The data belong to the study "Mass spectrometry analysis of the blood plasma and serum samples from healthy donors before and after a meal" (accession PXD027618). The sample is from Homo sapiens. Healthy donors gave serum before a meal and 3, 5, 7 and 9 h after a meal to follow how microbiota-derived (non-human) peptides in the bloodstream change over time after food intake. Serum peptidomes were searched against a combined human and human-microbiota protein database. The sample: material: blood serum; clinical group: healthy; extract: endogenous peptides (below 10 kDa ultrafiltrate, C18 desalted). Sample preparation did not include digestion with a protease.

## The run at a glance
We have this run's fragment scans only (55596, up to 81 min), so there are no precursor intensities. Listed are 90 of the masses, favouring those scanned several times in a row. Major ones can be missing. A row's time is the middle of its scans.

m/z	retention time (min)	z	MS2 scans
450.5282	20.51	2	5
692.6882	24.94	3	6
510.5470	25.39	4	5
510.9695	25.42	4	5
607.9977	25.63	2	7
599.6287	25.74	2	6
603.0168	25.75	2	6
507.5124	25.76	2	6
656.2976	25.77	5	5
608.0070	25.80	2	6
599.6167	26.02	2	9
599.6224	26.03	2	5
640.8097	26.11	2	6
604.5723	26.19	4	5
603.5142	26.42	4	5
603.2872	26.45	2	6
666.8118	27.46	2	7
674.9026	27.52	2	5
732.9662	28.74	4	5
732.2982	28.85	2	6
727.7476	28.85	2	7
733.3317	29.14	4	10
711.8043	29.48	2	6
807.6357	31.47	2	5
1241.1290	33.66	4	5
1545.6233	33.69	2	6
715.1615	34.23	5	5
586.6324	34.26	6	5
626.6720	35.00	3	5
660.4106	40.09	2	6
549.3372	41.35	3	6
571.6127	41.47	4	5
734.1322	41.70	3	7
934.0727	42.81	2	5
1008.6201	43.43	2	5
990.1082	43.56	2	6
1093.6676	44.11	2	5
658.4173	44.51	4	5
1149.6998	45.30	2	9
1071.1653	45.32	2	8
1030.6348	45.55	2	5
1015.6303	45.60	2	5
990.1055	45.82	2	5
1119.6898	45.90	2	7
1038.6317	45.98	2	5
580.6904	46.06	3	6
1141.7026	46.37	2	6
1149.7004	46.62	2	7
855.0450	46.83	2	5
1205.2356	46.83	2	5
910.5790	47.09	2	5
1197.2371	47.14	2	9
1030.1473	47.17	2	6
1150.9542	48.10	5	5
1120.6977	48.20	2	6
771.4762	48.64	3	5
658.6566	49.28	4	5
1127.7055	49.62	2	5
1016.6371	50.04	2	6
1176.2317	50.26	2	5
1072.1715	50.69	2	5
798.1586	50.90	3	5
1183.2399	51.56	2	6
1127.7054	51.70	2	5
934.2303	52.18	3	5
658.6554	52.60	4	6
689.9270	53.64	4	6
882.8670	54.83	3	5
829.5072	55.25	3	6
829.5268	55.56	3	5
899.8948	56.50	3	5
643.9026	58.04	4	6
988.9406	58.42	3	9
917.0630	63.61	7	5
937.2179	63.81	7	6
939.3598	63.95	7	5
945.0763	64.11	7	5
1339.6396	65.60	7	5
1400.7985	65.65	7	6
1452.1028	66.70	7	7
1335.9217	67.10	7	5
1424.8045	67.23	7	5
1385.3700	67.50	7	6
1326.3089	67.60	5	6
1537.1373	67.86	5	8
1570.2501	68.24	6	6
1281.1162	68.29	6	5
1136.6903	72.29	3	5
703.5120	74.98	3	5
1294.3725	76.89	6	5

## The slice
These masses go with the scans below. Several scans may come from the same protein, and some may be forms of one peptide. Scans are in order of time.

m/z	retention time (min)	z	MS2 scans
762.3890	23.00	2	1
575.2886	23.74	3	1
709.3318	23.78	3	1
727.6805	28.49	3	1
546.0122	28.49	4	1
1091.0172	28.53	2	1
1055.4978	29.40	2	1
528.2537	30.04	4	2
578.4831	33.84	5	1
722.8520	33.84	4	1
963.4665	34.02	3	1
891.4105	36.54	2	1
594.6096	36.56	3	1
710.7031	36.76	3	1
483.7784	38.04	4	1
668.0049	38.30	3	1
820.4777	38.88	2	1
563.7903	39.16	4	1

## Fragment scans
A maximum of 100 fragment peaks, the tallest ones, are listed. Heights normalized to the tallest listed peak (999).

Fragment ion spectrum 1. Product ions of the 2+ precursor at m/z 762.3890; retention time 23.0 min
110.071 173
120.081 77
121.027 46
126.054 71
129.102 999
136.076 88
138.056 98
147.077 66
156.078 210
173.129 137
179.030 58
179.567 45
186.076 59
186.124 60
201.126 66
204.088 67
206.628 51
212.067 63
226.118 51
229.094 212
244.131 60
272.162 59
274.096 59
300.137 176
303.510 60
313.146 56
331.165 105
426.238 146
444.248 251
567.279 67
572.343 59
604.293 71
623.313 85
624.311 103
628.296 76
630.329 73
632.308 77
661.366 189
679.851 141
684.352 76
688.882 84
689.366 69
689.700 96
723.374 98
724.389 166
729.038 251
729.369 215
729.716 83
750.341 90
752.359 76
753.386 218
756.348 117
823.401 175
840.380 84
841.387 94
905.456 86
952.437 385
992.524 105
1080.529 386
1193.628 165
Ranking: {"SDKLKEAETRAEF": "almost certain, 99%"}
Protein: Tropomyosin alpha-4 chain (TPM4, P67936) (or a close relative)
Identified fragments: y(5) (623.313); y(6) (752.359); y(7) (823.401); y(8) (952.437); y(9) (1080.529); y(10) (1193.628); y(11)++ (661.366); b(3) (331.165); b(4) (444.248); b(5) (572.343); b(12)++ (679.851); b(3)-H2O (313.146); b(4)-H2O (426.238); b(6)-NH3 (684.352); parent-H2O++ (753.386); F immonium (120.081)

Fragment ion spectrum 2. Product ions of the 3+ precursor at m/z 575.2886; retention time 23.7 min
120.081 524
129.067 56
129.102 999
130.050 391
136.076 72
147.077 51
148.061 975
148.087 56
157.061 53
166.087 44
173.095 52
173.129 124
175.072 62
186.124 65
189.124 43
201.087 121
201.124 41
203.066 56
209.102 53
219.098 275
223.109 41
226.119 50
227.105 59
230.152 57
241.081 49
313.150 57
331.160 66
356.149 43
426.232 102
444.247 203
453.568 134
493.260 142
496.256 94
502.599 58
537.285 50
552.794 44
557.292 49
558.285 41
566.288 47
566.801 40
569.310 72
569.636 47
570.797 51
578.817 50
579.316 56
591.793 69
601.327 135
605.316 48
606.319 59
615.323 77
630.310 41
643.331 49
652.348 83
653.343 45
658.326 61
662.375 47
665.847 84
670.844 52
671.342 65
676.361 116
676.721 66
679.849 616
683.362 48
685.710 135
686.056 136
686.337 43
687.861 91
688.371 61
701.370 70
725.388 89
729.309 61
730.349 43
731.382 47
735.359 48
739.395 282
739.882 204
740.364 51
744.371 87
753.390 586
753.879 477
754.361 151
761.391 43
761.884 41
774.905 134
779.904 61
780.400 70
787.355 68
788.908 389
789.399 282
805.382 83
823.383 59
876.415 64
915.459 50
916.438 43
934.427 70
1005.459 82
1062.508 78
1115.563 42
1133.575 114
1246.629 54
Against scan 1, the neutral mass is about 200.08 Da heavier. The peaks in common include scan 1's b(3), b(4) and b(12)++. Moved by the same mass, divided by the ion's charge: scan 1's y(5) to 823.383 (y(7) here), y(11)++ to 761.391 (y(13)++ here).
Ranking: {"SDKLKEAETRAEFAE": "almost certain, 99%"}
Protein: Tropomyosin alpha-4 chain (TPM4, P67936) (or a close relative)
Identified fragments: y(1) (148.061); y(2) (219.098); y(7) (823.383); y(13)++ (761.391); b(2) (203.066); b(3) (331.160); b(3)++ (166.087); b(4) (444.247); b(6) (701.370); b(11)++ (615.323); b(12)++ (679.849); b(13)++ (753.390); b(14)++ (788.908); y(1)-H2O (130.050); y(2)-H2O (201.087); y(7)-H2O (805.382); y(8)-H2O (934.427); y(9)-H2O (1005.459); b(3)-H2O (313.150); b(4)-H2O (426.232); b(6)-H2O (683.362); b(10)-H2O++ (570.797); b(11)-H2O++ (606.319); b(12)-H2O++ (670.844); b(12)-NH3++ (671.342); b(13)-H2O++ (744.371); b(14)-H2O++ (779.904); b(14)-NH3++ (780.400); a(2) (175.072); F immonium (120.081)

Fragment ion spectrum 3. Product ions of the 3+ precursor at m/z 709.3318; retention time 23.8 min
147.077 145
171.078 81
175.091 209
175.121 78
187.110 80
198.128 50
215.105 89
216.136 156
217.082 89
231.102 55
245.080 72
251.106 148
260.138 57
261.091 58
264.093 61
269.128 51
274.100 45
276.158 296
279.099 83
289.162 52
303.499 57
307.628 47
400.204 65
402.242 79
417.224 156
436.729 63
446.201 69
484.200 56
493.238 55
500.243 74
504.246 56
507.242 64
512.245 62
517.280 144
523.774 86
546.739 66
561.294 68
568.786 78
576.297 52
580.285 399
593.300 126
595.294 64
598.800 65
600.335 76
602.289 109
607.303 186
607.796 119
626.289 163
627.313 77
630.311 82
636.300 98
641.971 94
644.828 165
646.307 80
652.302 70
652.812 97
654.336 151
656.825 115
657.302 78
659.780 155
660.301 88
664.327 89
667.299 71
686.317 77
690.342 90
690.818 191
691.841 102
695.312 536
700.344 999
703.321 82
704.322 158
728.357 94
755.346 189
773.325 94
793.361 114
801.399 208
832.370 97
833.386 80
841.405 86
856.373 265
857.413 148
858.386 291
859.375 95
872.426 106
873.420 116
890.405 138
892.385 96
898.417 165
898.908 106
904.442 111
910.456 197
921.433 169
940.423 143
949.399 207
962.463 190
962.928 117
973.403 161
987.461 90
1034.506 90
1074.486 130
Ranking: {"AMKDEEKMEIQEM(+15.99)QLKE": "more likely than not, 70%", "AMKDEEKMELQEM(+15.99)QLKE": "less likely, 20%"}
Protein: Tropomyosin alpha-4 chain (TPM4, P67936) (or a close relative)
Identified fragments (best match): y(2) (276.158); y(5) (664.327); y(6) (793.361); y(7) (921.433); y(8) (1034.506); y(14)++ (898.417); y(15)++ (962.463); y(15)+++ (641.971); b(4) (446.201); b(9)++ (546.739); b(11)++ (667.299); y(5)-CH4SO (600.335); y(5)-H2O (646.307); y(13)-NH3++ (832.370); a(2) (175.091); parent-H2O+++ (703.321)

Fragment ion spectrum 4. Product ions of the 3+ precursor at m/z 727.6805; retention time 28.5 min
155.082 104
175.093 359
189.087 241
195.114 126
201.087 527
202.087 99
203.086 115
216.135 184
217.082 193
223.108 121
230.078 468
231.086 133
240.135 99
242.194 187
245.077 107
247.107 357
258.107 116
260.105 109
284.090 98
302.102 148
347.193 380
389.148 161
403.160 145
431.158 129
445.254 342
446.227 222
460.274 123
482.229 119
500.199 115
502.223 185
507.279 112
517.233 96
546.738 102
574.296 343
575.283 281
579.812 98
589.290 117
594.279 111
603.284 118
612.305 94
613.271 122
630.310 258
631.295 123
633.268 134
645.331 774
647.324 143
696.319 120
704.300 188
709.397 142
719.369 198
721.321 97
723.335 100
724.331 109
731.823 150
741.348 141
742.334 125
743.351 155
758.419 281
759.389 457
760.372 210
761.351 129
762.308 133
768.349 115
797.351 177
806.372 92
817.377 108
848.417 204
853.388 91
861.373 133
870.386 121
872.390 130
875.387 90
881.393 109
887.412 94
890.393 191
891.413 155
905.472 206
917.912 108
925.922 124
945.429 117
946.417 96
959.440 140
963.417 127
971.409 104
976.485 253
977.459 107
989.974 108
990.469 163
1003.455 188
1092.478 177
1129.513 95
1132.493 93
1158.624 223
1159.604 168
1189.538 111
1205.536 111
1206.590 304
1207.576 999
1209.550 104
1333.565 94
Ranking: {"AMKDEEKMEIQEMQLKEA": "more likely than not, 75%", "AMKDEEKMELQEMQLKEA": "less likely, 25%"}
Protein: Tropomyosin alpha-4 chain (TPM4, P67936) (or a close relative)
Identified fragments (best match): y(3) (347.193); y(4) (460.274); y(6) (719.369); y(7) (848.417); y(8) (976.485); y(15)++ (925.922); y(16)++ (989.974); b(2) (203.086); b(6) (704.300); b(8) (963.417); b(9) (1092.478); b(9)++ (546.738); b(10) (1205.536); b(10)++ (603.284); b(12)++ (731.823); b(13)++ (797.351); b(14)++ (861.373); b(15)++ (917.912); y(2)-H2O (201.087); y(8)-NH3 (959.440); b(8)-H2O (945.429); b(8)-NH3 (946.417); b(10)-H2O++ (594.279); a(2) (175.093); int QEM (389.148); y(16)++ isotope (990.469)

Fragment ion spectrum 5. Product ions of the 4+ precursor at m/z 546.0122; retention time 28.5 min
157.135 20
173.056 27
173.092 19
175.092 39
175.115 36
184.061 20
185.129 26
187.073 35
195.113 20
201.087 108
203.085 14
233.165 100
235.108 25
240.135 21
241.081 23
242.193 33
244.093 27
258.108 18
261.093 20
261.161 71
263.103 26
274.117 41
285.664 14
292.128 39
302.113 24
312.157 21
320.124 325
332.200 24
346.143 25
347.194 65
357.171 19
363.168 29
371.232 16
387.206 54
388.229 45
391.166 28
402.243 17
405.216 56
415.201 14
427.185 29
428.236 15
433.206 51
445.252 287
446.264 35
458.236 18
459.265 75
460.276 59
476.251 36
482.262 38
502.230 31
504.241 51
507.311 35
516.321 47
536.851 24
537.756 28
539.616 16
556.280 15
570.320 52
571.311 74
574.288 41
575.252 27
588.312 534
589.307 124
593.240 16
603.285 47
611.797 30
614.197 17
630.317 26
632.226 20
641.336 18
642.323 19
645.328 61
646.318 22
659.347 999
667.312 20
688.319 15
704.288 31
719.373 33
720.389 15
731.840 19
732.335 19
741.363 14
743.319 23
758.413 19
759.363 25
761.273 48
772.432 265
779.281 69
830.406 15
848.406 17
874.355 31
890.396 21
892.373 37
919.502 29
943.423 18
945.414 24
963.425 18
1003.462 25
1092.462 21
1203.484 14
Ranking: {"AMKDEEKMEIQEMQLKEA": "more likely than not, 70%", "AMKDEEKMELQEMQLKEA": "less likely, 20%"}
Protein: Tropomyosin alpha-4 chain (TPM4, P67936) (or a close relative)
Identified fragments (best match): y(3) (347.194); y(4) (460.276); y(6) (719.373); y(7) (848.406); b(2) (203.085); b(5) (575.252); b(6) (704.288); b(8) (963.425); b(9) (1092.462); b(10)++ (603.285); b(11)++ (667.312); b(12)++ (731.840); y(2)-H2O (201.087); y(5)-H2O (570.320); y(5)-NH3 (571.311); y(5)-H2O++ (285.664); y(7)-H2O (830.406); b(8)-H2O (945.414); a(2) (175.092)

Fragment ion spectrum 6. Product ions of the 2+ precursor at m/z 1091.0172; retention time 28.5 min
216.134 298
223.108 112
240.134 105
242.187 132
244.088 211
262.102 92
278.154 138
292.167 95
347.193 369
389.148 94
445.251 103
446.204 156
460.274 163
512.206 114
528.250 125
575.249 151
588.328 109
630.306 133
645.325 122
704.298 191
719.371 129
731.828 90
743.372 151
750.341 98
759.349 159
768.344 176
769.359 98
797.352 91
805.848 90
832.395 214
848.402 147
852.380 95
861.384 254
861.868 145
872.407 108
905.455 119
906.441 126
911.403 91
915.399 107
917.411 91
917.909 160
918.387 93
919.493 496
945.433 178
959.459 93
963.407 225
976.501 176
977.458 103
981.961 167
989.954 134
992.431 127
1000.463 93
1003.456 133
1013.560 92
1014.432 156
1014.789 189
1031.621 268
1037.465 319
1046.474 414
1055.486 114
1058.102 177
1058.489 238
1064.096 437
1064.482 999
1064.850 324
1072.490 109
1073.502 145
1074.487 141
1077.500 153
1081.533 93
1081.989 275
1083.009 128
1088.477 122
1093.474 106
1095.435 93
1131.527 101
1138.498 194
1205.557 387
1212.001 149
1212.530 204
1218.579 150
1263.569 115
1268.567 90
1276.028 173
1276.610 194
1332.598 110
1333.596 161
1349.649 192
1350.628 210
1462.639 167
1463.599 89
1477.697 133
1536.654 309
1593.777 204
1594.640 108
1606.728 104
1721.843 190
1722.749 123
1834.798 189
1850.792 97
Ranking: {"AMKDEEKMEIQEMQLKEA": "more likely than not, 75%", "AMKDEEKMELQEMQLKEA": "less likely, 25%"}
Protein: Tropomyosin alpha-4 chain (TPM4, P67936) (or a close relative)
Identified fragments (best match): y(3) (347.193); y(4) (460.274); y(5) (588.328); y(6) (719.371); y(7) (848.402); y(10) (1218.579); y(11) (1349.649); y(16)++ (989.954); y(17)++ (1055.486); b(4) (446.204); b(5) (575.249); b(6) (704.298); b(7) (832.395); b(8) (963.407); b(10) (1205.557); b(11) (1333.596); b(12) (1462.639); b(12)++ (731.828); b(13)++ (797.352); b(14)++ (861.384); b(15) (1834.798); b(15)++ (917.909); b(16)++ (981.961); b(17)++ (1046.474); y(8)-NH3 (959.459); y(11)-NH3 (1332.598); y(15)-NH3++ (917.411); b(8)-H2O (945.433); b(14)-H2O++ (852.380); b(17)-H2O++ (1037.465); parent-H2O++ (1081.989); int QEM (389.148)

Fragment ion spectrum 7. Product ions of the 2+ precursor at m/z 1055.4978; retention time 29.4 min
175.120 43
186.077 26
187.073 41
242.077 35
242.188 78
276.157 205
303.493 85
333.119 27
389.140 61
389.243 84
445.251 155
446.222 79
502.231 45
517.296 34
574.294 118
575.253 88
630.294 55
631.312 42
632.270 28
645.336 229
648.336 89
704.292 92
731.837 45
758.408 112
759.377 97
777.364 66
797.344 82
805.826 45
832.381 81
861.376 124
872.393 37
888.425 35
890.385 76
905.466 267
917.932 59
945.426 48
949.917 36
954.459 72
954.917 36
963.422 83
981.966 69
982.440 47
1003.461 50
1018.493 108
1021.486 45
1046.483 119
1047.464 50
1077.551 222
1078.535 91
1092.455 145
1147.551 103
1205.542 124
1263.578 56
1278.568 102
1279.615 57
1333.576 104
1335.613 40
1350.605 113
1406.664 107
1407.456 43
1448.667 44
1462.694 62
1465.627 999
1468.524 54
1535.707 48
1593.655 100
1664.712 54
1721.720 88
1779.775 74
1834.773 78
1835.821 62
Ranking: {"AMKDEEKMEIQEMQLKE": "more likely than not, 75%", "AMKDEEKMELQEMQLKE": "less likely, 25%"}
Protein: Tropomyosin alpha-4 chain (TPM4, P67936) (or a close relative)
Identified fragments (best match): y(2) (276.157); y(3) (389.243); y(4) (517.296); y(5) (648.336); y(9) (1147.551); y(9)++ (574.294); y(15)++ (954.459); b(5) (575.253); b(6) (704.292); b(7) (832.381); b(8) (963.422); b(9) (1092.455); b(10) (1205.542); b(12)++ (731.837); b(13)++ (797.344); b(14) (1721.720); b(14)++ (861.376); b(15)++ (917.932); b(16)++ (981.966); y(5)-NH3 (631.312); y(6)-H2O (759.377); y(7)-NH3 (888.425); b(8)-H2O (945.426); parent-H2O++ (1046.483); int MEIQ (502.231)

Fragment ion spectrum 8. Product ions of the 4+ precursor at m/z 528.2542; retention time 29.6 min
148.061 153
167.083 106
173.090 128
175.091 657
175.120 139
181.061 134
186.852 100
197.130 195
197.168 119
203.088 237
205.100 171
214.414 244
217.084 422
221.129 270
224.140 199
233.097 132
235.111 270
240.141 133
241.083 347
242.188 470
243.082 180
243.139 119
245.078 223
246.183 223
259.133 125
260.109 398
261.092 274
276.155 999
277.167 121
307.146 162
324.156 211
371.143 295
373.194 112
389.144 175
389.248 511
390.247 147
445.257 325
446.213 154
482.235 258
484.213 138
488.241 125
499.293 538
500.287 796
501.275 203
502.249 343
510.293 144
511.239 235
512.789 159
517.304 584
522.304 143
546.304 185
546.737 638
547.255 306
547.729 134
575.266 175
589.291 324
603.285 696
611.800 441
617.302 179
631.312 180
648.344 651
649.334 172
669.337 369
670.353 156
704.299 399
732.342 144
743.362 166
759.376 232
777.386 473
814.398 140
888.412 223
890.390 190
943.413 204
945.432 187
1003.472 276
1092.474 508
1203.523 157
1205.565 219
Ranking: {"AMKDEEKMEIQEMQLKE": "more likely than not, 75%", "AMKDEEKMELQEMQLKE": "less likely, 25%"}
Protein: Tropomyosin alpha-4 chain (TPM4, P67936) (or a close relative)
Identified fragments (best match): y(1) (148.061); y(2) (276.155); y(3) (389.248); y(4) (517.304); y(5) (648.344); y(6) (777.386); b(2) (203.088); b(4) (446.213); b(6) (704.299); b(9) (1092.474); b(9)++ (546.737); b(10) (1205.565); b(10)++ (603.285); y(2)-NH3 (259.133); y(4)-H2O (499.293); y(5)-NH3 (631.312); y(6)-H2O (759.376); y(7)-NH3 (888.412); b(7)-H2O (814.398); b(8)-H2O (945.432); a(2) (175.091); int MQL (373.194)

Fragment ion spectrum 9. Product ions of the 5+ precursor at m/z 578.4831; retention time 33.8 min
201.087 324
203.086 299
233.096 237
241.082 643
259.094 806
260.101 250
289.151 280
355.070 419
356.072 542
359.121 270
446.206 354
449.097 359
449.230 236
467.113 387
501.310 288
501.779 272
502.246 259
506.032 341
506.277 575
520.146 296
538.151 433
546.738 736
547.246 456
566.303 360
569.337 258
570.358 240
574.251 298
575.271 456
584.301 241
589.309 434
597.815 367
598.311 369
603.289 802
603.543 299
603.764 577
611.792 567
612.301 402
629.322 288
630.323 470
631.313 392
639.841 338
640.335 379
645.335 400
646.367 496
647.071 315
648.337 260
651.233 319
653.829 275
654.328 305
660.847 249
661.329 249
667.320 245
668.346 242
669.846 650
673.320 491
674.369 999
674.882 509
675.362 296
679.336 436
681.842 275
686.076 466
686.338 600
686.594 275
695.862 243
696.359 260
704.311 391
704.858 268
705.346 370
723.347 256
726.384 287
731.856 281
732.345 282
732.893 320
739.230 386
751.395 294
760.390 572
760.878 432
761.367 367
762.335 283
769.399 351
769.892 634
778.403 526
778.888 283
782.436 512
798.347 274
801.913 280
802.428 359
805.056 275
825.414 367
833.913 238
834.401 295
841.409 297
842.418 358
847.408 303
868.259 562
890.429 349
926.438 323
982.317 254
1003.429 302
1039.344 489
Ranking: {"AMKDEEKMEIQEMQLKEAKHIAEE": "highly likely, 90%"}
Protein: Tropomyosin alpha-4 chain (TPM4, P67936)
Identified fragments: y(6) (726.384); y(13)++ (778.403); y(14)++ (842.418); y(17)+++ (686.338); b(2) (203.086); b(4) (446.206); b(9)++ (546.738); b(10)++ (603.289); b(11)++ (667.320); y(2)-H2O (259.094); y(11)-NH3++ (639.841); y(12)-H2O++ (704.858); y(12)-NH3++ (705.346); y(13)-H2O++ (769.399); y(13)-NH3++ (769.892); y(14)-NH3++ (833.913)

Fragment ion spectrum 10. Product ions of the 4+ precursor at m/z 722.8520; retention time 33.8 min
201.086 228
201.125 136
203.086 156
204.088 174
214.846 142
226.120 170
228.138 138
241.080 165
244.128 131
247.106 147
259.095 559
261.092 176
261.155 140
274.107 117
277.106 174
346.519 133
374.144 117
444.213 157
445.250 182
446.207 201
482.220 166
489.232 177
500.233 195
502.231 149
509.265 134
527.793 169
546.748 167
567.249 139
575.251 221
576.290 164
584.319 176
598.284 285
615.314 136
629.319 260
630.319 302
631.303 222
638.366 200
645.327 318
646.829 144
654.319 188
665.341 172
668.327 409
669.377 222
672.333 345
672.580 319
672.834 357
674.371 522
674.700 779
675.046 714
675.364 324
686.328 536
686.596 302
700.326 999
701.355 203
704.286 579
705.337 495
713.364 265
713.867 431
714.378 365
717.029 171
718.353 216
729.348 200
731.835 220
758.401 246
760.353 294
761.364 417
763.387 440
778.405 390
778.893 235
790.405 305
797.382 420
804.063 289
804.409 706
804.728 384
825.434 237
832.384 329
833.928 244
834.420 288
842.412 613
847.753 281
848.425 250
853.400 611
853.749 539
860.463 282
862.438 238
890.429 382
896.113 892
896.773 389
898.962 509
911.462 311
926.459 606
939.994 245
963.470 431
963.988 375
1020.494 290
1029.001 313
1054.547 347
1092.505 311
Same neutral mass as scan 9, at another charge and at about the same time. Shared peaks include that scan's b(2), b(4), b(9)++, y(13)++, y(14)++ and y(17)+++.
Ranking: {"AMKDEEKMEIQEMQLKEAKHIAEE": "almost certain, 99%"}
Protein: Tropomyosin alpha-4 chain (TPM4, P67936)
Identified fragments: y(2) (277.106); y(5) (598.284); y(8) (926.459); y(9) (1054.547); y(10)++ (584.319); y(12)++ (713.867); y(13)++ (778.405); y(14)++ (842.412); y(15)++ (898.962); y(16)++ (963.470); y(17)++ (1029.001); y(17)+++ (686.328); y(21)+++ (853.400); y(22)+++ (896.113); y(22)++++ (672.333); b(2) (203.086); b(4) (446.207); b(5) (575.251); b(6) (704.286); b(7) (832.384); b(8)++ (482.220); b(9)++ (546.748); b(12)++ (731.835); b(21)+++ (847.753); y(2)-H2O (259.095); y(17)-NH3++ (1020.494); parent-H2O++++ (718.353); int EIQE (500.233); int MEIQ (502.231); y(22)++++ isotope (672.580); y(22)++++ 2nd isotope (672.834)

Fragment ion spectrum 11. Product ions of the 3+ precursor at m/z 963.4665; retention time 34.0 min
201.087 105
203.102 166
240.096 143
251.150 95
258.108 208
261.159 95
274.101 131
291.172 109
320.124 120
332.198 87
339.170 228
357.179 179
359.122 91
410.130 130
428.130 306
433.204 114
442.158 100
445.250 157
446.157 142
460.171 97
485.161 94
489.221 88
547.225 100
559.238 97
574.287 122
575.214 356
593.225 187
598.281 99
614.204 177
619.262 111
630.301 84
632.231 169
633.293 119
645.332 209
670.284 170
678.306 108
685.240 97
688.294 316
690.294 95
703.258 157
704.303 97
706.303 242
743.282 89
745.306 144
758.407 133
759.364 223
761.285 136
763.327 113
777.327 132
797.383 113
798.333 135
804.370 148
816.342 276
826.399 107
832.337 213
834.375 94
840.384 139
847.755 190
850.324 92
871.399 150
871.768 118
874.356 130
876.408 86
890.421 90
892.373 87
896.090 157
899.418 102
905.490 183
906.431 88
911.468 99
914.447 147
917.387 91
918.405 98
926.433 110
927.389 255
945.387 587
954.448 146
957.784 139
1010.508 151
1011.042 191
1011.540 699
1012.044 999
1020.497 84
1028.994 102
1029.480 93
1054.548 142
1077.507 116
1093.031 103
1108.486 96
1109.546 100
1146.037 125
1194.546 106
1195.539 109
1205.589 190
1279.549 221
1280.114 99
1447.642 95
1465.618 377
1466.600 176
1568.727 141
The same neutral mass as scan 10, at another charge and at about the same time. Recurring here: scan 10's y(5), y(9) and y(17)++.
Ranking: {"AMKDEEKMEIQEMQLKEAKHIAEE": "about even, 60%", "something else": "about even, 40%"}
Protein: Tropomyosin alpha-4 chain (TPM4, P67936), if the peptide is right
Identified fragments: y(5) (598.281); y(9) (1054.548); y(17)++ (1028.994); b(6) (704.303); b(19)++ (1146.037); y(17)-NH3++ (1020.497); b(20)-H2O++ (1205.589); parent-NH3+++ (957.784)

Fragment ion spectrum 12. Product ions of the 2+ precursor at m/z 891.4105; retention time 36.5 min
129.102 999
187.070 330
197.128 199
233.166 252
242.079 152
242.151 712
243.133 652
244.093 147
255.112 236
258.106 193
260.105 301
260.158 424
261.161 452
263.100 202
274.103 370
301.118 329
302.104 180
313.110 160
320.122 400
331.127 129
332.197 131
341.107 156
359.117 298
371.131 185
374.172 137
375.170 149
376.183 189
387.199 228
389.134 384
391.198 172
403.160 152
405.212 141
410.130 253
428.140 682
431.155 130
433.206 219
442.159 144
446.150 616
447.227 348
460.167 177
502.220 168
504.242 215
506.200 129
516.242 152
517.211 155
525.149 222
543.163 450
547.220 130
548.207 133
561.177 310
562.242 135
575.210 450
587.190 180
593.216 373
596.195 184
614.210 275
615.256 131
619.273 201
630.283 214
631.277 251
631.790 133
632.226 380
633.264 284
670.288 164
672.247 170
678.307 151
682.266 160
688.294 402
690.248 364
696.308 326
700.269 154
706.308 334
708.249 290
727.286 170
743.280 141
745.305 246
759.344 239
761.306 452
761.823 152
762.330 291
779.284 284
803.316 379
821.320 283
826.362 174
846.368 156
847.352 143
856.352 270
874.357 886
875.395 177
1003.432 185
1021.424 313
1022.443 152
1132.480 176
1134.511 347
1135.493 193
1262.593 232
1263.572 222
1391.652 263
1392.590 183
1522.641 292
Ranking: {"MKDEEKMEIQEMQL": "more likely than not, 75%", "MKDEEKMELQEMQL": "less likely, 25%"}
Protein: Tropomyosin alpha-4 chain (TPM4, P67936) (or a close relative)
Identified fragments (best match): y(2) (260.158); y(3) (391.198); b(3) (375.170); b(5) (633.264); b(8) (1021.424); b(9) (1134.511); b(10) (1262.593); b(10)++ (631.790); b(11)++ (696.308); b(12) (1522.641); b(12)++ (761.823); y(2)-H2O (242.151); y(2)-NH3 (243.133); y(3)-NH3 (374.172); y(5)-H2O (630.283); y(5)-NH3 (631.277); b(5)-H2O (615.256); b(7)-H2O (874.357); b(8)-H2O (1003.432); b(8)-H2O++ (502.220)

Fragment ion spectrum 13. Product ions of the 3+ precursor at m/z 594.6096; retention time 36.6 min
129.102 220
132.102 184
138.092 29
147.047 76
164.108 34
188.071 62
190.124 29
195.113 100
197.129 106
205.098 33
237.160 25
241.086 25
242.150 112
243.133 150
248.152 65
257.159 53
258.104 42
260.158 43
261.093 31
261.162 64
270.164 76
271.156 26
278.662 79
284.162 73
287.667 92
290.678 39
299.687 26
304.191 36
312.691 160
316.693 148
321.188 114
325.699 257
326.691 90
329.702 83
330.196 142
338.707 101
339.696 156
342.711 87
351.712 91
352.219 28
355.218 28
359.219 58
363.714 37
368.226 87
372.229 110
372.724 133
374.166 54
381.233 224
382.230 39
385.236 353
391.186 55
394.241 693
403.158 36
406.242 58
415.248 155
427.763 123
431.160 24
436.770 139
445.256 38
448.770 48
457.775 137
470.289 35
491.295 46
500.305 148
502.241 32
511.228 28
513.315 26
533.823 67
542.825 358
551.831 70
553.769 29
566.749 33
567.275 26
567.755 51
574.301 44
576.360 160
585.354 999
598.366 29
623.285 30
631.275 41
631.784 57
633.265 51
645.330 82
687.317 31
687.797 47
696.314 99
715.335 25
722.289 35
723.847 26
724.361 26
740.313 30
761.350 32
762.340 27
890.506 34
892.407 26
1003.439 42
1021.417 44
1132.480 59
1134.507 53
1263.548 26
Ranking: {"MKDEEKMEIQEMQL": "more likely than not, 70%", "MKDEEKMELQEMQL": "less likely, 20%"}
Protein: Tropomyosin alpha-4 chain (TPM4, P67936) (or a close relative)
Identified fragments (best match): y(1) (132.102); y(2) (260.158); b(5) (633.265); b(6) (761.350); b(7) (892.407); b(8) (1021.417); b(8)++ (511.228); b(9) (1134.507); b(9)++ (567.755); b(10)++ (631.784); b(11)++ (696.314); y(2)-H2O (242.150); y(2)-NH3 (243.133); y(4)-H2O (502.241); y(5)-NH3 (631.275); b(8)-H2O (1003.439); b(10)-NH3++ (623.285); b(11)-H2O++ (687.317); b(11)-NH3++ (687.797)

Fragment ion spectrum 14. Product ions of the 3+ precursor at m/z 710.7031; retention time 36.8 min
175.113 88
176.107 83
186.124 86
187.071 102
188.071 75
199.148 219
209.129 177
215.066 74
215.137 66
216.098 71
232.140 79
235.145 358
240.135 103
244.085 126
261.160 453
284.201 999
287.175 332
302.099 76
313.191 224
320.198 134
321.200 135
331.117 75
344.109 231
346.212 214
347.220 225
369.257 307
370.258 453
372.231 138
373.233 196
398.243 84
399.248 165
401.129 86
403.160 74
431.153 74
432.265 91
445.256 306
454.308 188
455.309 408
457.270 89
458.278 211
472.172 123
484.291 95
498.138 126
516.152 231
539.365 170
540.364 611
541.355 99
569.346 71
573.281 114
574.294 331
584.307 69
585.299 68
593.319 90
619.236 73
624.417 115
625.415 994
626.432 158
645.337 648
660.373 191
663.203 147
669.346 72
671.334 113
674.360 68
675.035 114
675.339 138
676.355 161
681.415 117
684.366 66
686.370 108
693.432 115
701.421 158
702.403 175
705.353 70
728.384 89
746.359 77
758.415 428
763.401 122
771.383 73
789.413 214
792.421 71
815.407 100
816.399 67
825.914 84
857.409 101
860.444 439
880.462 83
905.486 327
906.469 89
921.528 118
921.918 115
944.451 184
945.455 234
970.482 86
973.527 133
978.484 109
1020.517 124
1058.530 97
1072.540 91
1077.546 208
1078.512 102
Ranking: {"KTIDDLEEKLAQAKEENVG": "highly likely, 90%"}
Protein: Tropomyosin alpha-4 chain (TPM4, P67936)
Identified fragments: y(6) (675.339); y(7) (746.359); y(9) (945.455); y(10) (1058.530); b(5) (573.281); b(6) (686.370); b(7) (815.407); b(8) (944.451); b(9) (1072.540); b(10)++ (593.319); b(13)++ (728.384); b(14)++ (792.421); b(17)++ (978.484); y(8)-NH3 (857.409); y(11)-NH3++ (585.299); b(6)-NH3 (669.346); b(10)-H2O++ (584.307); b(12)-NH3++ (684.366)

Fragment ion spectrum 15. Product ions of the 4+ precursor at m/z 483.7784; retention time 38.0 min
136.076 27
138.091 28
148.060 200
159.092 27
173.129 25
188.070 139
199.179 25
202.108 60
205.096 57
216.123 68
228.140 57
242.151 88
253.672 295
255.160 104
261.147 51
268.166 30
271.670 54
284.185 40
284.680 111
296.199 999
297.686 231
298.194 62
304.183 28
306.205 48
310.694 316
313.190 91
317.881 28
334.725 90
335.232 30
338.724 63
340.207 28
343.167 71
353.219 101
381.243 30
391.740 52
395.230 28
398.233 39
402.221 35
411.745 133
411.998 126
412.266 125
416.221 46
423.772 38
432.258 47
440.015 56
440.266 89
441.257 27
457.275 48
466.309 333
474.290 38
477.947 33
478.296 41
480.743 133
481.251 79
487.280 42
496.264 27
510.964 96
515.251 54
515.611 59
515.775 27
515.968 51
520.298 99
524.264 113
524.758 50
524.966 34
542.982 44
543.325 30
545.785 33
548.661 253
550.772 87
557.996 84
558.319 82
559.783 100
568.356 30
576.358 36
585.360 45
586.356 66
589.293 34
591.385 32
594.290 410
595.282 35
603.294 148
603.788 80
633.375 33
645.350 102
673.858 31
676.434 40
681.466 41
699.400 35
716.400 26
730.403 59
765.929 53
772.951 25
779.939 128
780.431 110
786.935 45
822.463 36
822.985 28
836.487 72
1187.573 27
Ranking: {"ADRKYEEVARKLVIIE": "about even, 45%", "ADRKYEEVARKLVILE": "about even, 45%"}
Protein: Tropomyosin alpha-4 chain (TPM4, P67936) (or a close relative)
Identified fragments (best match): y(1) (148.060); y(2) (261.147); y(10)++ (585.360); b(3) (343.167); b(11)++ (673.858); b(12)++ (730.403); b(12)+++ (487.280); b(13)++ (779.939); b(13)+++ (520.298); b(14)++ (836.487); b(14)+++ (557.996); y(10)-H2O++ (576.358); Y immonium (136.076)

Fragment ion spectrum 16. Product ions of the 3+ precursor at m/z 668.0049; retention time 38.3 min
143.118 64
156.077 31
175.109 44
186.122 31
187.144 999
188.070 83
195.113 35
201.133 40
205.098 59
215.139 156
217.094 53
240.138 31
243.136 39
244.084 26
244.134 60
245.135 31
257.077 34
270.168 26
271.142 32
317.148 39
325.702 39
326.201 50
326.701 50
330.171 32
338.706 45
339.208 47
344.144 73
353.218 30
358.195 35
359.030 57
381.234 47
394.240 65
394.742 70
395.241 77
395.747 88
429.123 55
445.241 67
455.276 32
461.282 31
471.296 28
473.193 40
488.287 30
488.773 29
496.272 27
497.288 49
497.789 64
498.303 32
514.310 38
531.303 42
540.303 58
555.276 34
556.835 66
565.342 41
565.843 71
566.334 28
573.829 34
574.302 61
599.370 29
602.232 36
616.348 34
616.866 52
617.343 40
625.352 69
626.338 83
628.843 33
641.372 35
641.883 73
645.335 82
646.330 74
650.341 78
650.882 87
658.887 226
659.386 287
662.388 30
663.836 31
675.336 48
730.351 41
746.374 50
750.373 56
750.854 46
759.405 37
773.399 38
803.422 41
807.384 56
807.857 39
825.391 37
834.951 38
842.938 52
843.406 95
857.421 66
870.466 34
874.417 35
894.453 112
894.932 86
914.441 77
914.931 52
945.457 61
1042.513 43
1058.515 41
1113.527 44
Relative to scan 14, this peptide measures about 128.09 Da lighter. Recurring here: that scan's y(6), y(7) and y(9). Shifted by that mass, divided by the ion's charge: that scan's b(17)++ to 914.441 (b(16)++ here).
Ranking: {"TIDDLEEKLAQAKEENVG": "highly likely, 90%"}
Protein: Tropomyosin alpha-4 chain (TPM4, P67936)
Identified fragments: y(2) (175.109); y(6) (675.336); y(7) (746.374); y(8) (874.417); y(9) (945.457); y(16)++ (894.453); b(2) (215.139); b(3) (330.171); b(15)++ (857.421); b(16)++ (914.441); y(3)-H2O (271.142); a(2) (187.144); int IDD (344.144); int DDLE (473.193)

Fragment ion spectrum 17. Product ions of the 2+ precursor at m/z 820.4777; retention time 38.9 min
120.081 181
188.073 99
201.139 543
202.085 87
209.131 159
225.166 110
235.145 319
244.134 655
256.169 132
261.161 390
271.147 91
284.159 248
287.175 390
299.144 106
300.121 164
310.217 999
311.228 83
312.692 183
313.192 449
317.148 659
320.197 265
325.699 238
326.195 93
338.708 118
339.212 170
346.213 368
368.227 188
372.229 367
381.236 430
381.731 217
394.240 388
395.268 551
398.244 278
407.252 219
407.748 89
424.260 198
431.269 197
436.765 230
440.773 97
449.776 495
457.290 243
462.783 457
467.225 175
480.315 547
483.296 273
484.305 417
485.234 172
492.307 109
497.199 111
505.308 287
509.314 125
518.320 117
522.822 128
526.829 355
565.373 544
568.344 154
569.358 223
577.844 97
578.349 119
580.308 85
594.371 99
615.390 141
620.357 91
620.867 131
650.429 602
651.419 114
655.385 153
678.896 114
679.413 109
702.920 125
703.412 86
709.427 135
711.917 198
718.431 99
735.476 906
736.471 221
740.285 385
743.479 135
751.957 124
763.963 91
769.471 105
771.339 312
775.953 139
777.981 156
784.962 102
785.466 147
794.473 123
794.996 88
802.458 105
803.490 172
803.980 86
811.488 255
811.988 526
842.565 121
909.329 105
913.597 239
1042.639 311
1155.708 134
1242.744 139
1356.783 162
Ranking: {"(+42.01)-AGLNSLEAVKRKIQA": "almost certain, 99%"}
Protein: Tropomyosin alpha-4 chain (TPM4, P67936)
Identified fragments: y(5) (615.390); y(6) (743.479); y(7) (842.565); y(8) (913.597); y(8)++ (457.290); y(9) (1042.639); y(10) (1155.708); y(11) (1242.744); y(12) (1356.783); y(12)++ (678.896); y(14)++ (763.963); b(3) (284.159); b(5) (485.234); b(12)++ (655.385); b(13)++ (711.917); b(14)++ (775.953); y(10)-H2O++ (569.358); b(5)-H2O (467.225); b(6)-H2O (580.308); b(13)-H2O++ (702.920); b(13)-NH3++ (703.412); a(3) (256.169); parent-H2O++ (811.488)

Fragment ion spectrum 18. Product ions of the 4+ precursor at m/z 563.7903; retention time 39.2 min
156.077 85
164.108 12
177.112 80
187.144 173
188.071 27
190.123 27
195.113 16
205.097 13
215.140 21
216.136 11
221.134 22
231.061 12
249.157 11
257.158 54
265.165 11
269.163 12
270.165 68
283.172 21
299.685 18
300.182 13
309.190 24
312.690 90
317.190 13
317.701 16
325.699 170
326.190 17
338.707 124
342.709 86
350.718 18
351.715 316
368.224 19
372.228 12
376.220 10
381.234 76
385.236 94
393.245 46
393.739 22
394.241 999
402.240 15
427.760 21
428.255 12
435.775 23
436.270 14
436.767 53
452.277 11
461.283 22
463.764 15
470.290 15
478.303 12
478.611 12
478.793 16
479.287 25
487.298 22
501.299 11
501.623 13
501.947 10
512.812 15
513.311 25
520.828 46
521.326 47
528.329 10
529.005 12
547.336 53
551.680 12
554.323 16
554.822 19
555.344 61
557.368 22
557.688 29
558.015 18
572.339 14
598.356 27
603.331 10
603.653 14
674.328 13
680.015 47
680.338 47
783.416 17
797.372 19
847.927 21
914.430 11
Ranking: {"TIDDLEEKLAQAKEENVGLH": "highly likely, 90%"}
Protein: Tropomyosin alpha-4 chain (TPM4, P67936)
Identified fragments: y(1) (156.077); y(2) (269.163); y(7) (797.372); y(14)++ (783.416); y(15)++ (847.927); y(16)+++ (603.331); y(18)+++ (680.015); b(2) (215.140); a(2) (187.144)

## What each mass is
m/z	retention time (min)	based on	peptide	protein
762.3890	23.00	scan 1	SDKLKEAETRAEF	TPM4 (or a close relative)
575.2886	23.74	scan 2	SDKLKEAETRAEFAE	TPM4 (or a close relative)
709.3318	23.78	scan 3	AMKDEEKMEIQEM(+15.99)QLKE (I or L uncertain)	TPM4 (or a close relative)
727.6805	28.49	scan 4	AMKDEEKMEIQEMQLKEA (I or L uncertain)	TPM4 (or a close relative)
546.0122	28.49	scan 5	AMKDEEKMEIQEMQLKEA (I or L uncertain)	TPM4 (or a close relative)
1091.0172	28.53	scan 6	AMKDEEKMEIQEMQLKEA (I or L uncertain)	TPM4 (or a close relative)
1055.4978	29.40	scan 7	AMKDEEKMEIQEMQLKE (I or L uncertain)	TPM4 (or a close relative)
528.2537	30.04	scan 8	AMKDEEKMEIQEMQLKE (I or L uncertain)	TPM4 (or a close relative)
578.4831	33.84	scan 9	AMKDEEKMEIQEMQLKEAKHIAEE	TPM4
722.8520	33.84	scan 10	AMKDEEKMEIQEMQLKEAKHIAEE	TPM4
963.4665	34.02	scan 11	AMKDEEKMEIQEMQLKEAKHIAEE (uncertain)	TPM4, if the peptide is right
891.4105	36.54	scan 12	MKDEEKMEIQEMQL (I or L uncertain)	TPM4 (or a close relative)
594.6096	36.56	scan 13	MKDEEKMEIQEMQL (I or L uncertain)	TPM4 (or a close relative)
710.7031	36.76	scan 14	KTIDDLEEKLAQAKEENVG	TPM4
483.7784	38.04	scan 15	ADRKYEEVARKLVIIE (I or L uncertain)	TPM4 (or a close relative)
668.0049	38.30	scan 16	TIDDLEEKLAQAKEENVG	TPM4
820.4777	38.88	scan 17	(+42.01)-AGLNSLEAVKRKIQA	TPM4
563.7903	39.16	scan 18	TIDDLEEKLAQAKEENVGLH	TPM4

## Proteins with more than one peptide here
- Scans 1, 2, 3, 4, 5, 6, 7, 8, 9, 10, 12, 13, 14, 15, 16, 17 and 18: 11 peptides of Tropomyosin alpha-4 chain (TPM4, P67936). These scans cover residues 2-16, 98-137, 193-207 and 215-235 of its 248 residues. 6 of the peptides could also come from a close relative. Scan 11 may belong here too.